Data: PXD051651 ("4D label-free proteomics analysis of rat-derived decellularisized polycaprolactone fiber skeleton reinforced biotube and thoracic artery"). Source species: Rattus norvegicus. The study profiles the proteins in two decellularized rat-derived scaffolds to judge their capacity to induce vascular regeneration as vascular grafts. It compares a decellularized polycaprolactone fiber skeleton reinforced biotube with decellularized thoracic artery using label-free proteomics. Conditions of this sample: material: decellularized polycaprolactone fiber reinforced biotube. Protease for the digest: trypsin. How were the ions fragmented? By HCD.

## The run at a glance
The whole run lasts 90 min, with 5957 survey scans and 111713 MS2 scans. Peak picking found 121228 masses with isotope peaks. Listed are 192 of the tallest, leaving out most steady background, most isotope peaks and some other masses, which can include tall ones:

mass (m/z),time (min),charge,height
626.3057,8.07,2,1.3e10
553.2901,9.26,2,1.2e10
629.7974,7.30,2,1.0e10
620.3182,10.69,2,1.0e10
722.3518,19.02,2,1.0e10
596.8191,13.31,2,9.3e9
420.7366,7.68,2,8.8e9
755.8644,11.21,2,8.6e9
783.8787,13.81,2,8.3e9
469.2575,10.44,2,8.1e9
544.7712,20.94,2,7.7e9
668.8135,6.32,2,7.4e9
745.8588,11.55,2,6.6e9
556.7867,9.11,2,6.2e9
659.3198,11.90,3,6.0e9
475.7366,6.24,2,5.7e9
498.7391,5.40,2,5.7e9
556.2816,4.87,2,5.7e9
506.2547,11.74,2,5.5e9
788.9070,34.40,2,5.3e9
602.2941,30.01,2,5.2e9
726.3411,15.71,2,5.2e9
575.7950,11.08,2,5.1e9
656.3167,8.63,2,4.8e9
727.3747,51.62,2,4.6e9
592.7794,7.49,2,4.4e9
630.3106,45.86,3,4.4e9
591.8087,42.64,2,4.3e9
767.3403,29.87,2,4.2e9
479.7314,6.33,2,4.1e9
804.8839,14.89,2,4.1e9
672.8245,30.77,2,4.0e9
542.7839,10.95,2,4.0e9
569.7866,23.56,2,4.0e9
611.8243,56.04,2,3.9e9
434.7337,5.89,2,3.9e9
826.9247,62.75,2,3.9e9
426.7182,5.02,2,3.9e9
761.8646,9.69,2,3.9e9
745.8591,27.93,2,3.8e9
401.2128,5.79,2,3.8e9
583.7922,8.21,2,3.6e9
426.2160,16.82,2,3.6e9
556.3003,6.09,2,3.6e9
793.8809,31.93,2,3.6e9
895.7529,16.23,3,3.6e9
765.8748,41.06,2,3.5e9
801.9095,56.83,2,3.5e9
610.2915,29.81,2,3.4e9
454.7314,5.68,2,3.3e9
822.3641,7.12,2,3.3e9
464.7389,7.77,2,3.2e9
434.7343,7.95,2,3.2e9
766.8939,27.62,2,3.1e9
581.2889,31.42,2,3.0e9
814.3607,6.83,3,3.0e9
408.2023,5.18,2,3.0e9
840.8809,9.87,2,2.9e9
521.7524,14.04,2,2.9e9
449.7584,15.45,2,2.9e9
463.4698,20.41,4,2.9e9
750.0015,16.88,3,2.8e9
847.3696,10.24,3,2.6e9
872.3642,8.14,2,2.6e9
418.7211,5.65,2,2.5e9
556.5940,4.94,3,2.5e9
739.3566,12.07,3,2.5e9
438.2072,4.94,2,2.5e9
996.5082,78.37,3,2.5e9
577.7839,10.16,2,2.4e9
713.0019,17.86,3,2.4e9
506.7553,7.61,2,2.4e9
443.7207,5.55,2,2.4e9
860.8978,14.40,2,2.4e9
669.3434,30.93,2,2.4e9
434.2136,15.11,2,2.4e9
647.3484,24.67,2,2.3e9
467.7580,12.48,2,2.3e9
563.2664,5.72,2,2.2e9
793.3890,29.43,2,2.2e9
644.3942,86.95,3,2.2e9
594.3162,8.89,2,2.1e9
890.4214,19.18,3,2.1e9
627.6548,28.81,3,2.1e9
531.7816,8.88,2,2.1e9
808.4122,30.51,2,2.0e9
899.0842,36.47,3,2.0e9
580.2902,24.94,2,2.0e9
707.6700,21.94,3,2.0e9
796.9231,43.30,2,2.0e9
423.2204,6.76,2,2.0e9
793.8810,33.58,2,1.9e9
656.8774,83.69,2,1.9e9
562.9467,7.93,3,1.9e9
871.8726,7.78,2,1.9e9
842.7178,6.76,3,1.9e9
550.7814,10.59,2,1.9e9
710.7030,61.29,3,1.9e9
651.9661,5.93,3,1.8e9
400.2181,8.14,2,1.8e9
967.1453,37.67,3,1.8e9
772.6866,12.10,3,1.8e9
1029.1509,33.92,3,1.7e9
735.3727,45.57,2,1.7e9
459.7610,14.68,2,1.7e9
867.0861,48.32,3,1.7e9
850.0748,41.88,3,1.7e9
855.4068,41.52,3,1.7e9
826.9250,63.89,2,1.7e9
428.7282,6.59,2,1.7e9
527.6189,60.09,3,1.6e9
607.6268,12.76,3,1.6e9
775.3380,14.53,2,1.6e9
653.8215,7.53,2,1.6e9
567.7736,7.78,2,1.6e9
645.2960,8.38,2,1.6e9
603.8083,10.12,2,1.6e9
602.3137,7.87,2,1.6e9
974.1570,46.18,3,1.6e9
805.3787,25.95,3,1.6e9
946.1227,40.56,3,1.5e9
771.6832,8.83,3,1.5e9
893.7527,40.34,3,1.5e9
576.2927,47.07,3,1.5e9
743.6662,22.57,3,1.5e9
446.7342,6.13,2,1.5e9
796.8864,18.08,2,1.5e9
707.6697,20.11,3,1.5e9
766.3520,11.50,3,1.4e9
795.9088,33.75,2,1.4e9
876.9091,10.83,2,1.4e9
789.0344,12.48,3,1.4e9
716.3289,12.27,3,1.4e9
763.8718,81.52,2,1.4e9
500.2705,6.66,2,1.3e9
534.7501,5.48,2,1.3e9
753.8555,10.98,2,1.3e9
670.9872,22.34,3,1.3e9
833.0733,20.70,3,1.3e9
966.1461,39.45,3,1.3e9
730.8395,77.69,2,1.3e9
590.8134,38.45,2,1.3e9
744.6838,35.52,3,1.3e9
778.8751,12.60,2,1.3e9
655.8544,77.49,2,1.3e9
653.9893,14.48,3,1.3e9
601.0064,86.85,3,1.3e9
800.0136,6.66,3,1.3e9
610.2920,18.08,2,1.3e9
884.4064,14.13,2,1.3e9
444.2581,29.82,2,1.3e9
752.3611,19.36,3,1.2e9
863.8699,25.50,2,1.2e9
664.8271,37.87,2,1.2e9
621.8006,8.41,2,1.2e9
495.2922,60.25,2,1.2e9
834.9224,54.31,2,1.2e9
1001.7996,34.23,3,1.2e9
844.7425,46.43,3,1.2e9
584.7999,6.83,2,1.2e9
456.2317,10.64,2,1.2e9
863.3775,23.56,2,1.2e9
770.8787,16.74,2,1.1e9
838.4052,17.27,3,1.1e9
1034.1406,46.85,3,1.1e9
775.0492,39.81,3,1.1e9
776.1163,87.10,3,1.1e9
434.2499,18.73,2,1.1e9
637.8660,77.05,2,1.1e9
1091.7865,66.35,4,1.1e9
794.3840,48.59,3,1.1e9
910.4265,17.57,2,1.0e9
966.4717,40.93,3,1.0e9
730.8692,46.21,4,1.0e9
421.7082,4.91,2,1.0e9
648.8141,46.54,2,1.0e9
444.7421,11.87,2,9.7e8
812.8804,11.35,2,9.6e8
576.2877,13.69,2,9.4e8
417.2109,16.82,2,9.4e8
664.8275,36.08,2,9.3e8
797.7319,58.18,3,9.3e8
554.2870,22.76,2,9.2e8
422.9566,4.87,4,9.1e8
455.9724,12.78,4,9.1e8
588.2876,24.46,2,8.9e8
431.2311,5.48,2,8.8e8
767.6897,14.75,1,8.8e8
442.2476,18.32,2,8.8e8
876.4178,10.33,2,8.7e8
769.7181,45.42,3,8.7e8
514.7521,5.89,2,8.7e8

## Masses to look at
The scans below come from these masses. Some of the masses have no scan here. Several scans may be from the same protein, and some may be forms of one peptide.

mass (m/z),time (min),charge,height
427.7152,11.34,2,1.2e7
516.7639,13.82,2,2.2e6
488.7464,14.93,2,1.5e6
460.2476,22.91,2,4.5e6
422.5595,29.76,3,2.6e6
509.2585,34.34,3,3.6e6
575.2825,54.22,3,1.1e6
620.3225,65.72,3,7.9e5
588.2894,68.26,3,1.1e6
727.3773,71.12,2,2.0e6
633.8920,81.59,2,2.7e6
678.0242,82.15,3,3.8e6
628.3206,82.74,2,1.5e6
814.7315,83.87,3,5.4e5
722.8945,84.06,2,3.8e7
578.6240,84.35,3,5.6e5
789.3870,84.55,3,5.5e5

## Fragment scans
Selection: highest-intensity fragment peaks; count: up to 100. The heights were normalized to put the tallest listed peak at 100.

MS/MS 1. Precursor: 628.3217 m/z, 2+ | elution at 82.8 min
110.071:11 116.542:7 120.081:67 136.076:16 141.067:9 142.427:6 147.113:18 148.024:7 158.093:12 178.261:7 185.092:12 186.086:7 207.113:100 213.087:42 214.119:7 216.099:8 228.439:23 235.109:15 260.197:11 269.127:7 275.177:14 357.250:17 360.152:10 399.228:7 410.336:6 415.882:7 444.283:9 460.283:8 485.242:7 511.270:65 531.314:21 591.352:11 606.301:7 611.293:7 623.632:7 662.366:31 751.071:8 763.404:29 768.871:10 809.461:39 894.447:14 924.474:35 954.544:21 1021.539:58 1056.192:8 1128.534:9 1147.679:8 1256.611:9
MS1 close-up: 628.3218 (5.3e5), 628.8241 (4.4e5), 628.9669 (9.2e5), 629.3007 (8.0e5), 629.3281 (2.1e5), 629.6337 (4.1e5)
Best candidate: SFPDFAFSPLK (0.99)
Protein: Toll-like receptor 13 (Tlr13, A0A0U1RS05)
Matched peaks: {"120.08": "imm F", "147.11": "y_1", "185.09": "int SP", "207.11": "a_2", "213.09": "int PD", "235.11": "b_2", "260.20": "y_2", "357.25": "y_3", "444.28": "y_4", "511.27": "y_9²⁺", "591.35": "y_5", "809.46": "y_7", "924.47": "y_8", "1021.54": "y_9"}

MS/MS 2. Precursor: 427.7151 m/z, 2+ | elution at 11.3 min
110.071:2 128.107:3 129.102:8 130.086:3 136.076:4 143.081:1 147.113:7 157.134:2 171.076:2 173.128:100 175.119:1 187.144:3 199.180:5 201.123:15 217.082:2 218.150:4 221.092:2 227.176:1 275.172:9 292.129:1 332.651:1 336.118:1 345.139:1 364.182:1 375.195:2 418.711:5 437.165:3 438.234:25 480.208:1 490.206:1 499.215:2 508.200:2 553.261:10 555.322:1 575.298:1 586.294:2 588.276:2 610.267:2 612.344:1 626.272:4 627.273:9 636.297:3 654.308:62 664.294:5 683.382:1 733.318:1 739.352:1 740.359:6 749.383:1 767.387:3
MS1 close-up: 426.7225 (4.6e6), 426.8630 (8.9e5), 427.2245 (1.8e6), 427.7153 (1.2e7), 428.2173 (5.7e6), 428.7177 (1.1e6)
Best candidate: SLDTYQK (0.90)
Protein: Ac2-233 (Igtp, Q7TPJ1)
Matched peaks: {"129.10": "y_1-H2O", "130.09": "y_1-NH3", "136.08": "imm Y", "147.11": "y_1", "173.13": "a_2", "201.12": "b_2", "217.08": "int DT", "275.17": "y_2", "292.13": "int YQ", "375.20": "y_6-H2O²⁺", "418.71": "prec-H2O²⁺", "438.23": "y_3", "508.20": "int DTYQ", "636.30": "y_5-H2O", "654.31": "y_5", "749.38": "y_6-H2O", "767.39": "y_6"}

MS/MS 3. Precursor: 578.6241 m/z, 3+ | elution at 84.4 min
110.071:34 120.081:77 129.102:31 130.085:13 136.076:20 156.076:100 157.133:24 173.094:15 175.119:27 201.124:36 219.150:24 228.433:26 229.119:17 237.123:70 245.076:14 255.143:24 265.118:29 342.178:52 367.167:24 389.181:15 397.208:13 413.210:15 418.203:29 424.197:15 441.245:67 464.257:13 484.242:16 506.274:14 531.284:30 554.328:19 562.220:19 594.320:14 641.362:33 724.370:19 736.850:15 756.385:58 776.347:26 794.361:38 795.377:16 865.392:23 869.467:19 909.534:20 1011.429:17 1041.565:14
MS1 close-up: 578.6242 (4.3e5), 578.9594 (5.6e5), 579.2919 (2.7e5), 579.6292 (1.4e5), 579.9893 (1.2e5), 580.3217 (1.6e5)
Best candidate: TYADELTAIDSIVSVH (0.99)
Protein: NADH dehydrogenase [ubiquinone] iron-sulfur protein 3, mitochondrial (Ndufs3, D3ZG43)
Matched peaks: {"110.07": "imm H", "136.08": "imm Y", "156.08": "y_1", "173.09": "int TA", "201.12": "int SI", "229.12": "int ID", "237.12": "a_2", "245.08": "int DE", "255.14": "y_2", "265.12": "b_2", "342.18": "y_3", "441.25": "y_4", "554.33": "y_5", "562.22": "b_5-H2O", "641.36": "y_6", "756.39": "y_7", "776.35": "b_7-H2O", "794.36": "b_7", "865.39": "b_8", "869.47": "y_8", "1041.57": "y_10"}

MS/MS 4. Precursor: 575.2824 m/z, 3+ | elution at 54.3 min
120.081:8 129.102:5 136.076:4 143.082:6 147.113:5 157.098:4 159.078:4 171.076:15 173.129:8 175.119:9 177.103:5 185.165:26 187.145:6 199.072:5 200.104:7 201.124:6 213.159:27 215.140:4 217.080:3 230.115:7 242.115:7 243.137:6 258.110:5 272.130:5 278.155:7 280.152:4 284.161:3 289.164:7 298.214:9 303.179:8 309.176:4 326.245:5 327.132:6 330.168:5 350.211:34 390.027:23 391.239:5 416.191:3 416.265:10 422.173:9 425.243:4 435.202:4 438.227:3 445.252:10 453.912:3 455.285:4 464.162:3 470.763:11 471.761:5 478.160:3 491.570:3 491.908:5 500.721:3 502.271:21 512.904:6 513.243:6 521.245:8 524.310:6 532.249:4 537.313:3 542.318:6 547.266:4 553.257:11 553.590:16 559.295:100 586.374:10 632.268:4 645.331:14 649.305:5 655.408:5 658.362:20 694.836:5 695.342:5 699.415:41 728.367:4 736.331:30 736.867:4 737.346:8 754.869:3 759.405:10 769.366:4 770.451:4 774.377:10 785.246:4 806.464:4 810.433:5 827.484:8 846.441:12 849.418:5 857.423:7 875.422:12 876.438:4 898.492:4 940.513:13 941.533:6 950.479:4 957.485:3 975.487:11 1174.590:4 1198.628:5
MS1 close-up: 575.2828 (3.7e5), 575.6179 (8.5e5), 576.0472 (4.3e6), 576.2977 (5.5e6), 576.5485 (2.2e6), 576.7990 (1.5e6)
Best candidate: YRDPLETLSQVC[Carbamidomethyl]DK (0.90)
Protein: Ac2-233 (Igtp, Q7TPJ1)
Matched peaks: {"129.10": "y_1-H2O", "136.08": "imm Y", "147.11": "y_1", "422.17": "y_3", "435.20": "b_3", "521.25": "y_4", "532.25": "b_4", "632.27": "y_5-NH3", "645.33": "b_5", "649.31": "y_5", "736.33": "y_6", "774.38": "b_6", "849.42": "y_7", "857.42": "b_7-H2O", "875.42": "b_7", "950.48": "y_8", "1174.59": "y_10-H2O"}
Another precursor seems to contribute: IVLESLQDTQAQESTVGGGVNR, charge 4, m/z 576.05; its peaks: y_1 175.12, b_2 213.16, y_2 289.16, b_3 326.25, y_4 445.25, b_4 455.29, y_5 502.27, b_5 542.32, y_6 559.30, b_6 655.41, y_7 658.36, y_9 846.44, b_8 898.49, y_10 975.49, b_11 1198.63

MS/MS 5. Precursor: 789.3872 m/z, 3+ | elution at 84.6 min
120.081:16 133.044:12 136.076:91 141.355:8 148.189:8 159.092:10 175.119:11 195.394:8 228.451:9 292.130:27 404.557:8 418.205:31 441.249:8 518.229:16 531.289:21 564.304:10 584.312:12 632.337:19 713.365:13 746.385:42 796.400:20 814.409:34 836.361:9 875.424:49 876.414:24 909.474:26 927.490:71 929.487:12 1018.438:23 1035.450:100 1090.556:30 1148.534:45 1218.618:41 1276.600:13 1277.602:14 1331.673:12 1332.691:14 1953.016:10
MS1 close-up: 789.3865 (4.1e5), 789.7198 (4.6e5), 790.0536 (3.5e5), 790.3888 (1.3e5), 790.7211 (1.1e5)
Best candidate: YHGLLETLYQIC[Carbamidomethyl]ENTINER (0.99)
Protein: Ac2-233 (Igtp, Q7TPJ1)
Matched peaks: {"133.04": "imm C(cam)", "136.08": "imm Y", "175.12": "y_1", "292.13": "int YQ", "418.21": "y_3", "518.23": "y_8²⁺", "531.29": "y_4", "584.31": "b_5", "632.34": "y_5", "713.37": "b_6", "746.39": "y_6", "796.40": "b_7-H2O", "814.41": "b_7", "875.42": "y_7", "909.47": "b_8-H2O", "927.49": "b_8", "1018.44": "y_8-NH3", "1035.45": "y_8", "1090.56": "b_9", "1148.53": "y_9", "1218.62": "b_10", "1276.60": "y_10", "1277.60": "y_10 isotope"}

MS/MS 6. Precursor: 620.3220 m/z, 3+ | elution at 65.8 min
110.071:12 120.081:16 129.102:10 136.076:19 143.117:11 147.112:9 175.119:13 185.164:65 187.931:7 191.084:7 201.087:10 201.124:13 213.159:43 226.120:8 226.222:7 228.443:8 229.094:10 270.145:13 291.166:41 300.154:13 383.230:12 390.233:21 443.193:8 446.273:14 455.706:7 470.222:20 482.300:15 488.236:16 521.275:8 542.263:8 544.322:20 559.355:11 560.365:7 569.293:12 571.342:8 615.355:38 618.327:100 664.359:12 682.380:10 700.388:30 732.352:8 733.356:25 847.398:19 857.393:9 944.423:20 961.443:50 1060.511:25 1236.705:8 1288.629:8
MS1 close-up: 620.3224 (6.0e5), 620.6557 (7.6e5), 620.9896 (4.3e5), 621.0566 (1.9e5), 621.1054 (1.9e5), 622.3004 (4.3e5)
Best candidate: LVTSVAEVVNNDPMVGSK (0.99)
Protein: Glycogen phosphorylase, liver form (Pygl, P09811)
Matched peaks: {"129.10": "y_1-H2O", "147.11": "y_1", "185.16": "a_2", "201.09": "int AE", "201.12": "int VT", "213.16": "b_2", "229.09": "int NN", "291.17": "y_3", "300.15": "int VAE", "383.23": "b_4-H2O", "390.23": "y_4", "443.19": "int DPMV", "482.30": "b_5-H2O", "521.28": "y_5", "571.34": "b_6", "618.33": "y_6", "682.38": "b_7-H2O", "700.39": "b_7", "733.36": "y_7", "847.40": "y_8", "944.42": "y_9-NH3", "961.44": "y_9", "1060.51": "y_10", "1288.63": "y_12"}

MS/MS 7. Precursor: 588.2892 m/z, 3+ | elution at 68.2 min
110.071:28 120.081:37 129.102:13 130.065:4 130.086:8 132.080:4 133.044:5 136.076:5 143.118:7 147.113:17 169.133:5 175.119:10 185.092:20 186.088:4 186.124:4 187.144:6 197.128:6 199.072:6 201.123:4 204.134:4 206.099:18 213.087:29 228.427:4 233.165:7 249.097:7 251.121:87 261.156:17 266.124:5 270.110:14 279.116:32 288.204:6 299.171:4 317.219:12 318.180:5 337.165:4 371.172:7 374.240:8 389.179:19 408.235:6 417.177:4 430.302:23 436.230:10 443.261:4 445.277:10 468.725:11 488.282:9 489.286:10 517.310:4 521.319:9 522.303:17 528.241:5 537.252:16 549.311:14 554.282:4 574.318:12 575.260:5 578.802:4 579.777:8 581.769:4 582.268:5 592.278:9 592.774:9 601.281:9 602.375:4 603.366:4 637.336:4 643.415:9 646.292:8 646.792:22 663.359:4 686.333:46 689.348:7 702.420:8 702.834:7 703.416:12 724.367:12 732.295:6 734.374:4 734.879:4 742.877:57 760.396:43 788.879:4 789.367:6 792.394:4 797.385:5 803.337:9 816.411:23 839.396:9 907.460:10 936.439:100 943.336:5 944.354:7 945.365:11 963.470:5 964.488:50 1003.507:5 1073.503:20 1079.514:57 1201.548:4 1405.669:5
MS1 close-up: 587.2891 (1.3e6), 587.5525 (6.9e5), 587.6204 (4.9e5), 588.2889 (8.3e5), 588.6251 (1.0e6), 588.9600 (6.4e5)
Best candidate: MFLGIQHPDSDISFR (0.99)
Protein: 25-hydroxycholesterol 7-alpha-hydroxylase (Cyp7b1, Q63688)
Matched peaks: {"110.07": "imm H", "120.08": "imm F", "175.12": "y_1", "185.09": "int PD-CO", "201.12": "int IS", "213.09": "int PD", "251.12": "a_2", "266.12": "int QH", "279.12": "b_2", "299.17": "int GIQ", "318.18": "int FLG", "436.23": "int GIQH", "468.73": "y_8²⁺", "522.30": "y_4", "528.24": "y_9-H2O²⁺", "537.25": "y_9²⁺", "592.28": "y_10-H2O²⁺", "592.77": "y_10-NH3²⁺", "601.28": "y_10²⁺", "637.34": "y_5", "686.33": "y_12²⁺", "724.37": "y_6", "734.37": "y_13-NH3²⁺", "734.88": "y_13-NH3²⁺ isotope", "742.88": "y_13²⁺", "816.41": "y_14²⁺", "839.40": "y_7", "907.46": "b_8-NH3", "936.44": "y_8", "1073.50": "y_9", "1201.55": "y_10"}

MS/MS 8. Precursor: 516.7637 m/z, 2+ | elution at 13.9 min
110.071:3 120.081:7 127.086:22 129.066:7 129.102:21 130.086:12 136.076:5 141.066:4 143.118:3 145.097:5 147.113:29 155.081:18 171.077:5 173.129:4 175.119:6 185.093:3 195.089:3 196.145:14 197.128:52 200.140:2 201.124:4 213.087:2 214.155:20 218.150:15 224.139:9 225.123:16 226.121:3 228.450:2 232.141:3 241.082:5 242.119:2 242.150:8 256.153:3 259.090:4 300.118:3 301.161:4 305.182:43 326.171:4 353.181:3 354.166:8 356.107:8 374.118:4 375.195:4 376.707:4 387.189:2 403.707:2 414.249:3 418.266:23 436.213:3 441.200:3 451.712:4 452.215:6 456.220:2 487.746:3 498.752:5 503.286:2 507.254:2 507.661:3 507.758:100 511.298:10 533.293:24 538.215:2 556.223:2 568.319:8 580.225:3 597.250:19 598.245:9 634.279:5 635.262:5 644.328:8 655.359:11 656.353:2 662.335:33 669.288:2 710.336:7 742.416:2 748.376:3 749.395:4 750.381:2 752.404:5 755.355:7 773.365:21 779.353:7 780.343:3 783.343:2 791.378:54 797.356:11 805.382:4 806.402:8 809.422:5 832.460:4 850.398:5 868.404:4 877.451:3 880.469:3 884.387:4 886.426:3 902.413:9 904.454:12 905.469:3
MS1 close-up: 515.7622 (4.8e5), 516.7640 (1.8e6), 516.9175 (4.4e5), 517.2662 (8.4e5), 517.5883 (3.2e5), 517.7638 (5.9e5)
Best candidate: QLEEDISAK (0.99)
Protein: Tropomyosin 1 (Tpm1, F7FIS4)
Matched peaks: {"129.10": "y_1-H2O", "130.09": "y_1-NH3", "147.11": "y_1", "200.14": "y_2-H2O", "201.12": "y_2-NH3", "214.16": "a_2", "218.15": "y_2", "224.14": "b_2-H2O", "225.12": "b_2-NH3", "241.08": "int EE-H2O", "242.15": "b_2", "259.09": "int EE", "305.18": "y_3", "353.18": "b_3-H2O", "354.17": "b_3-NH3", "356.11": "int EED-H2O", "374.12": "int EED", "387.19": "y_7-H2O²⁺", "418.27": "y_4", "507.76": "prec-H2O²⁺", "533.29": "y_5", "597.25": "b_5-H2O", "644.33": "y_6-H2O", "662.34": "y_6", "710.34": "b_6-H2O", "773.37": "y_7-H2O", "791.38": "y_7", "868.40": "b_8-H2O", "904.45": "y_8"}

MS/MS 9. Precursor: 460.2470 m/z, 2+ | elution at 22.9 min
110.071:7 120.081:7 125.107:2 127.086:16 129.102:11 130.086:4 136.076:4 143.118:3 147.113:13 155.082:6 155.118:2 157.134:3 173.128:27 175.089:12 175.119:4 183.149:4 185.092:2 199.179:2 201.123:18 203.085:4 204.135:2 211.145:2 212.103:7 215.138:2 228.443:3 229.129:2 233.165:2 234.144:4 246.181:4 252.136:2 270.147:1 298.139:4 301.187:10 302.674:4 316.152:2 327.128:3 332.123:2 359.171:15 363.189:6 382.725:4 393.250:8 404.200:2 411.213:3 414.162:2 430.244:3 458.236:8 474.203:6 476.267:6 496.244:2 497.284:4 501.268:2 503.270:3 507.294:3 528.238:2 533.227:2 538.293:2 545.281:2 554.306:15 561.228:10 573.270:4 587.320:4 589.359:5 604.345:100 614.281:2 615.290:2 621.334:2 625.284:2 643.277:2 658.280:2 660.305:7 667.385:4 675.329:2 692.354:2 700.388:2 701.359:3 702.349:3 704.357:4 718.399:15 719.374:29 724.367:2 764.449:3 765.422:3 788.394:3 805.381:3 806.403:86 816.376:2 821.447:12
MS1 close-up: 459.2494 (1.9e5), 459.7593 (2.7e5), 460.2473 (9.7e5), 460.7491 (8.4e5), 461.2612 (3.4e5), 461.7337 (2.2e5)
Best candidate: ISDPNFVK (0.99)
Protein: Phosphatidylinositol 4-kinase type 2-alpha (Pi4k2a, Q99M64)
Matched peaks: {"120.08": "imm F", "129.10": "y_1-H2O", "130.09": "y_1-NH3", "147.11": "y_1", "173.13": "a_2", "201.12": "b_2", "212.10": "int PN", "246.18": "y_2", "298.14": "b_3-H2O", "302.67": "y_5²⁺", "316.15": "b_3", "327.13": "int DPN", "359.17": "int PNF", "393.25": "y_3", "414.16": "int SDPN", "458.24": "int PNFV", "507.29": "y_4", "587.32": "y_5-NH3", "604.35": "y_5", "701.36": "y_6-H2O", "702.35": "y_6-NH3", "719.37": "y_6", "788.39": "y_7-H2O", "806.40": "y_7"}

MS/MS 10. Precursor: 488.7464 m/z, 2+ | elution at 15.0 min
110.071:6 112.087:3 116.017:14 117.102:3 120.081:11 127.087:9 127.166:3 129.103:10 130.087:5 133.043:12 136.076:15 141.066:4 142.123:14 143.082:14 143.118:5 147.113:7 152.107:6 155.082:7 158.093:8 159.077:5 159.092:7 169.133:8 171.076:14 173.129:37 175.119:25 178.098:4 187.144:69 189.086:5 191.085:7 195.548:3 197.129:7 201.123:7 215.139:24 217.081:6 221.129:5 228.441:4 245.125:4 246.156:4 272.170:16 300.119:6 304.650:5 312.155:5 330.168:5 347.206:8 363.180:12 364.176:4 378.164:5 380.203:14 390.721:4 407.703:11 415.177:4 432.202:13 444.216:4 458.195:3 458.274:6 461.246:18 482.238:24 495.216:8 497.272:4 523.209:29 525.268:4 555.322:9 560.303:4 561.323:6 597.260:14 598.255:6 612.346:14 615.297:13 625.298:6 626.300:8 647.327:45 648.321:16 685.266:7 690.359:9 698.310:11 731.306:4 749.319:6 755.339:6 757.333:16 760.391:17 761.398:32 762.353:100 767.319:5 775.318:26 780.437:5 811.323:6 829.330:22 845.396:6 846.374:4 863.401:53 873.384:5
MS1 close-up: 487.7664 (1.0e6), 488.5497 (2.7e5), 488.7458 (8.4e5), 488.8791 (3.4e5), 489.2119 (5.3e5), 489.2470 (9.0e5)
Best candidate: LTDWNTAR (0.99)
Protein: 25-hydroxycholesterol 7-alpha-hydroxylase (Cyp7b1, Q63688)
Matched peaks: {"112.09": "imm R-NH3", "158.09": "y_1-NH3", "159.09": "imm W", "175.12": "y_1", "187.14": "a_2", "197.13": "b_2-H2O", "215.14": "b_2", "246.16": "y_2", "312.16": "b_3-H2O", "330.17": "b_3", "347.21": "y_3", "432.20": "y_7²⁺", "444.22": "y_4-NH3", "461.25": "y_4", "647.33": "y_5", "762.35": "y_6", "845.40": "y_7-H2O", "846.37": "y_7-NH3", "863.40": "y_7"}

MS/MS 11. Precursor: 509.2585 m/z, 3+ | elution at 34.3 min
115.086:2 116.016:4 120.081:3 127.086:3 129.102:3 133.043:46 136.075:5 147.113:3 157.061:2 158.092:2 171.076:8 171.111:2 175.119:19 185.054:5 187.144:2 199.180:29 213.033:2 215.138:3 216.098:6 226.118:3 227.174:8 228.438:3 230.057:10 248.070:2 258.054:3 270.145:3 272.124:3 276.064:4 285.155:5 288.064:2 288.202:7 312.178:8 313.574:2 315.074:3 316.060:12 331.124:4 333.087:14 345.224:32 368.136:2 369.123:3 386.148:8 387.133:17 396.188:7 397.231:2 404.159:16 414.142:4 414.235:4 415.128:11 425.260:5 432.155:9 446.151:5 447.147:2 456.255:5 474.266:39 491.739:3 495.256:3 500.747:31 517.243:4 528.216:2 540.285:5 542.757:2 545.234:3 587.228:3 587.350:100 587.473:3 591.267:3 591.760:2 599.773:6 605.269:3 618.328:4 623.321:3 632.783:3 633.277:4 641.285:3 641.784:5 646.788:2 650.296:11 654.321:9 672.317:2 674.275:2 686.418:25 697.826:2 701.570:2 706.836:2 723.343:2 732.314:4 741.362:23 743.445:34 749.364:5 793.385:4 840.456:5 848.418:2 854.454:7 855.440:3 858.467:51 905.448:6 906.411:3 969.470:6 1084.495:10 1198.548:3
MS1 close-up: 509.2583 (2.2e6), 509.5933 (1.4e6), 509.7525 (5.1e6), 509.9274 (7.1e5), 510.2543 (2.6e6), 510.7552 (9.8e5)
Best candidate: LLTNDDLSNDIHR (0.99)
Protein: 25-hydroxycholesterol 7-alpha-hydroxylase (Cyp7b1, Q63688)
Matched peaks: {"158.09": "y_1-NH3", "175.12": "y_1", "199.18": "a_2", "227.17": "b_2", "312.18": "y_2", "331.12": "int TND", "425.26": "y_3", "446.15": "int TNDD", "540.29": "y_4", "542.76": "y_9²⁺", "591.27": "y_10-NH3²⁺", "599.77": "y_10²⁺", "641.29": "y_11-H2O²⁺", "641.78": "y_11-NH3²⁺", "650.30": "y_11²⁺", "654.32": "y_5", "672.32": "b_6", "697.83": "y_12-H2O²⁺", "706.84": "y_12²⁺", "723.34": "y_6-H2O", "741.36": "y_6", "854.45": "y_7", "969.47": "y_8", "1084.50": "y_9", "1198.55": "y_10"}

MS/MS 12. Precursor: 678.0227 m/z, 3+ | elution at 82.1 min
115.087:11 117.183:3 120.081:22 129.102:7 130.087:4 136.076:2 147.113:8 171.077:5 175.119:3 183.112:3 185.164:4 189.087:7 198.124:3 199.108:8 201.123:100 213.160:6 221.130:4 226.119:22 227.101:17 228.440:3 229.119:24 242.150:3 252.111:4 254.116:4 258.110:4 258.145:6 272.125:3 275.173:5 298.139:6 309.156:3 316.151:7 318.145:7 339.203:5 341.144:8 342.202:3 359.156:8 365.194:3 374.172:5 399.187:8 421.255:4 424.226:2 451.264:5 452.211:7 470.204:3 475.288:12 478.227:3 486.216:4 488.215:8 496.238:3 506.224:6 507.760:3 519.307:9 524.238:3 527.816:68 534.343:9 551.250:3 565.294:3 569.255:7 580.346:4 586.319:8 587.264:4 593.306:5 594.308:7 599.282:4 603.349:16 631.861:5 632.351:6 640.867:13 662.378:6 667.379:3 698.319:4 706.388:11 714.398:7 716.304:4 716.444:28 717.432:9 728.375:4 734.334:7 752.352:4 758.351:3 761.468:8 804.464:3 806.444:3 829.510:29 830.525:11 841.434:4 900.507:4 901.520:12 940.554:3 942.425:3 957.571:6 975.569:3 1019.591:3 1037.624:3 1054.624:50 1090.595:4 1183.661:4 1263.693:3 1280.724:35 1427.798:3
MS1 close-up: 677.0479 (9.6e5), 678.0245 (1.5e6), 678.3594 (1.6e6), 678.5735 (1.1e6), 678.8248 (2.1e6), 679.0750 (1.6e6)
Best candidate: DISTSTFPEPQLLQSIQK (0.99)
Protein: Ac2-233 (Igtp, Q7TPJ1)
Matched peaks: {"120.08": "imm F", "129.10": "y_1-H2O", "130.09": "y_1-NH3", "147.11": "y_1", "171.08": "int ST-H2O", "189.09": "int ST", "198.12": "int PQ-CO", "201.12": "a_2", "226.12": "int PQ", "229.12": "b_2", "242.15": "int QL", "258.15": "y_2-NH3", "275.17": "y_2", "298.14": "b_3-H2O", "316.15": "b_3", "339.20": "int PQL", "374.17": "int FPE", "399.19": "b_4-H2O", "475.29": "y_4", "486.22": "b_5-H2O", "519.31": "y_9-NH3²⁺", "527.82": "y_9²⁺", "580.35": "int PQLLQ", "586.32": "y_5-NH3", "587.26": "b_6-H2O", "603.35": "y_5", "631.86": "y_11-H2O²⁺", "632.35": "y_11-NH3²⁺", "640.87": "y_11²⁺", "667.38": "int PQLLQS", "714.40": "y_12²⁺", "716.44": "y_6", "734.33": "b_7-H2O", "752.35": "b_7", "829.51": "y_7", "940.55": "y_8-NH3", "957.57": "y_8", "1054.62": "y_9", "1183.66": "y_10", "1263.69": "y_11-NH3", "1280.72": "y_11", "1427.80": "y_12"}

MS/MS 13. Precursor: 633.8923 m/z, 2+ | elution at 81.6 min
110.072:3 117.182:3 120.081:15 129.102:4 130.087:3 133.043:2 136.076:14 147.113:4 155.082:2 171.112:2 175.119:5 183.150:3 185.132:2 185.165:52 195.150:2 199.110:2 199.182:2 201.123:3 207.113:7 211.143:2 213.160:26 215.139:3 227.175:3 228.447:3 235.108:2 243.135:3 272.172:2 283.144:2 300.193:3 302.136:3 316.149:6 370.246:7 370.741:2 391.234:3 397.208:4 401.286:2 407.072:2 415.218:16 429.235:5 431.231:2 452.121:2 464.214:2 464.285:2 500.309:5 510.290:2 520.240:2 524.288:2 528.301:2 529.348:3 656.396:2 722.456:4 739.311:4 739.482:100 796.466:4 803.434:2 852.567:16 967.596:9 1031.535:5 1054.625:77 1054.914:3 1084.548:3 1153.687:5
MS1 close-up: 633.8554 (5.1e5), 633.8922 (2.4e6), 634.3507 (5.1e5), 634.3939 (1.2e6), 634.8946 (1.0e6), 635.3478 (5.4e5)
Best candidate: LVSDIPIQLLR (0.99)
Protein: 25-hydroxycholesterol 7-alpha-hydroxylase (Cyp7b1, Q63688)
Matched peaks: {"175.12": "y_1", "183.15": "int IP-CO", "185.17": "a_2", "195.15": "b_2-H2O", "199.18": "int LL-CO", "211.14": "int IP", "213.16": "b_2", "227.18": "int LL", "300.19": "b_3", "302.14": "int VSD", "316.15": "int SDI", "370.25": "y_6²⁺", "397.21": "b_4-H2O", "401.29": "y_3", "415.22": "b_4", "500.31": "a_5", "510.29": "b_5-H2O", "528.30": "b_5", "529.35": "y_4", "722.46": "y_6-NH3", "739.48": "y_6", "852.57": "y_7", "967.60": "y_8", "1054.63": "y_9", "1153.69": "y_10"}

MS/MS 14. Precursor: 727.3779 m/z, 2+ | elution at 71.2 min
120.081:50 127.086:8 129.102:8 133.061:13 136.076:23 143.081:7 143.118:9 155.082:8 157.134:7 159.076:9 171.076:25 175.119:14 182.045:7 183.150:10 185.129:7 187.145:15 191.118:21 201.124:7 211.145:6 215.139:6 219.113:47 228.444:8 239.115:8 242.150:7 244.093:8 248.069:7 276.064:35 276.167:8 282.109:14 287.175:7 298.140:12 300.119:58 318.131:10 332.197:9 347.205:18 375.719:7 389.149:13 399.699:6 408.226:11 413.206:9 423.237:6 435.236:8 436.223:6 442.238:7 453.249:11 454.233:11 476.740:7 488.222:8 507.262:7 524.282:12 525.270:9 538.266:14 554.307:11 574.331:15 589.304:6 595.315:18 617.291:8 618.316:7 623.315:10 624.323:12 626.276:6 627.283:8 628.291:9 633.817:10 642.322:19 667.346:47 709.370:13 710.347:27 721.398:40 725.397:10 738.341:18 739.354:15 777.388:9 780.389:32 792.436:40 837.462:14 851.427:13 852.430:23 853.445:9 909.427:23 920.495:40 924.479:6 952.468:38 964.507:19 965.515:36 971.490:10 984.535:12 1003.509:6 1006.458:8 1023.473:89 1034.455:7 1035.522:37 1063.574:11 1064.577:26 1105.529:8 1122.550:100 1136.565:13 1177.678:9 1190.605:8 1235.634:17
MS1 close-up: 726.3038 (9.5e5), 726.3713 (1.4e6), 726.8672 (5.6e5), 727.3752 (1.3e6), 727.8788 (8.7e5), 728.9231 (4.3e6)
Best candidate: FAISDQAFNIATR (0.99)
Protein: Lipopolysaccharide-binding protein (Lbp, Q63313)
Matched peaks: {"120.08": "imm F", "175.12": "y_1", "191.12": "a_2", "219.11": "b_2", "276.17": "y_2", "332.20": "b_3", "347.21": "y_3", "574.33": "y_5", "618.32": "y_11²⁺", "721.40": "y_6", "792.44": "y_7", "920.50": "y_8", "1035.52": "y_9", "1105.53": "y_10-NH3", "1122.55": "y_10", "1235.63": "y_11"}

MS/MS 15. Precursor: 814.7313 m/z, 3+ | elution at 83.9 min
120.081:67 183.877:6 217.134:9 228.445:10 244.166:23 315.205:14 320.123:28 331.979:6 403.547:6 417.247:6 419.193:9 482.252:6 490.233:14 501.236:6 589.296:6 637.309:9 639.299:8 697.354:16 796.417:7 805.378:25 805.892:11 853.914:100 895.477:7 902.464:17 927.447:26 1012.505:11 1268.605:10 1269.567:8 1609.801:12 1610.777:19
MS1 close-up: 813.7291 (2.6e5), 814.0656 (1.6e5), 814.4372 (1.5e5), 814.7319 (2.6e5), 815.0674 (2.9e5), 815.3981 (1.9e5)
Best candidate: GDFVAVFPPMIHNDPEVFDAPK (0.90)
Protein: 25-hydroxycholesterol 7-alpha-hydroxylase (Cyp7b1, Q63688)
Matched peaks: {"120.08": "imm F", "244.17": "y_2", "315.21": "y_3", "320.12": "b_3", "417.25": "int FVAV", "419.19": "b_4", "490.23": "b_5", "589.30": "b_6", "805.38": "y_14²⁺", "853.91": "y_15²⁺", "902.46": "y_8", "927.45": "y_16²⁺", "1012.51": "y_18²⁺", "1268.61": "y_11"}

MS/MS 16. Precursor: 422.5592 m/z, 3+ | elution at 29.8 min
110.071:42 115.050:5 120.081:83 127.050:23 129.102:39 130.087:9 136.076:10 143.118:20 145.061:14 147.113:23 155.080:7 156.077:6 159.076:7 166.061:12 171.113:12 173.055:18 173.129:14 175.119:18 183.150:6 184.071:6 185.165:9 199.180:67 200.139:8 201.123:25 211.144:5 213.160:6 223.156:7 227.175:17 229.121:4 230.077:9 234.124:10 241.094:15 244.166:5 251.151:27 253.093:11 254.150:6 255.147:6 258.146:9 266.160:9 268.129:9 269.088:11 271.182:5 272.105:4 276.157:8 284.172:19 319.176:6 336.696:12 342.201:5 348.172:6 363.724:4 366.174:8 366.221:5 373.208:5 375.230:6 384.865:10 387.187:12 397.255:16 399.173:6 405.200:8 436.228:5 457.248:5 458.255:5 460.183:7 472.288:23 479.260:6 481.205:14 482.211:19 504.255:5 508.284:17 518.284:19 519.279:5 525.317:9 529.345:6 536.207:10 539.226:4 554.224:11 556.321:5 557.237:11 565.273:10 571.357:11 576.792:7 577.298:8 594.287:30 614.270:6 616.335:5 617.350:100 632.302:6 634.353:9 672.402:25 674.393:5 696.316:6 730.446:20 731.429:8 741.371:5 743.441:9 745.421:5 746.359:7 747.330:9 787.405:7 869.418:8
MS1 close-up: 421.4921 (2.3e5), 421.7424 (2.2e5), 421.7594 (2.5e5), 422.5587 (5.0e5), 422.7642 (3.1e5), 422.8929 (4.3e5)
Best candidate: LHDLDFQIHK (0.99)
Protein: Lipopolysaccharide-binding protein (Lbp, Q63313)
Matched peaks: {"110.07": "imm H", "120.08": "imm F", "129.10": "y_1-H2O", "130.09": "y_1-NH3", "147.11": "y_1", "223.16": "a_2", "251.15": "b_2", "266.16": "y_2-H2O", "284.17": "y_2", "336.70": "y_5²⁺", "348.17": "b_3-H2O", "366.17": "b_3", "384.87": "y_9³⁺", "397.26": "y_3", "479.26": "b_4", "481.21": "int HDLD", "508.28": "y_4-NH3", "525.32": "y_4", "576.79": "y_9²⁺", "577.30": "y_9²⁺ isotope", "594.29": "b_5", "787.41": "y_6", "869.42": "b_7"}

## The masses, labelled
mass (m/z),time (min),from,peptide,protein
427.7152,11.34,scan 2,SLDTYQK,Igtp
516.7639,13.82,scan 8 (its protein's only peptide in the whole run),QLEEDISAK,Tpm1 (rests on one peptide)
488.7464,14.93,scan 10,LTDWNTAR,Cyp7b1
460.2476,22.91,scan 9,ISDPNFVK,Pi4k2a
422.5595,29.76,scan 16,LHDLDFQIHK,Lbp
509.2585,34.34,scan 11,LLTNDDLSNDIHR,Cyp7b1
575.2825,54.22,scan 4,YRDPLETLSQVC[Carbamidomethyl]DK,Igtp
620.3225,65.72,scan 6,LVTSVAEVVNNDPMVGSK,Pygl
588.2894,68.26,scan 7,MFLGIQHPDSDISFR,Cyp7b1
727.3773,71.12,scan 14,FAISDQAFNIATR,Lbp
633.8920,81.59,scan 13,LVSDIPIQLLR,Cyp7b1
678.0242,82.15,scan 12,DISTSTFPEPQLLQSIQK,Igtp
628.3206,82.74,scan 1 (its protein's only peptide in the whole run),SFPDFAFSPLK,Tlr13 (rests on one peptide)
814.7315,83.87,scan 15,GDFVAVFPPMIHNDPEVFDAPK,Cyp7b1
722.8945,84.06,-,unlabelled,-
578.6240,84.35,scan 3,TYADELTAIDSIVSVH,Ndufs3
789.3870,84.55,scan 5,YHGLLETLYQIC[Carbamidomethyl]ENTINER,Igtp

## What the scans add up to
- Scans 2, 4, 5 and 12: 4 peptides of Ac2-233 (Igtp, Q7TPJ1). These scans cover residues 712-729, 774-787, 822-828 and 1307-1325 of its 1431 residues.
- Scans 7, 10, 11, 13 and 15: 5 peptides of 25-hydroxycholesterol 7-alpha-hydroxylase (Cyp7b1, Q63688). These scans cover residues 33-45, 77-84, 131-141, 295-316 and 392-406 of its 414 residues.
- Scans 14 and 16: 2 peptides of Lipopolysaccharide-binding protein (Lbp, Q63313). These scans cover residues 279-291 and 458-467 of its 481 residues.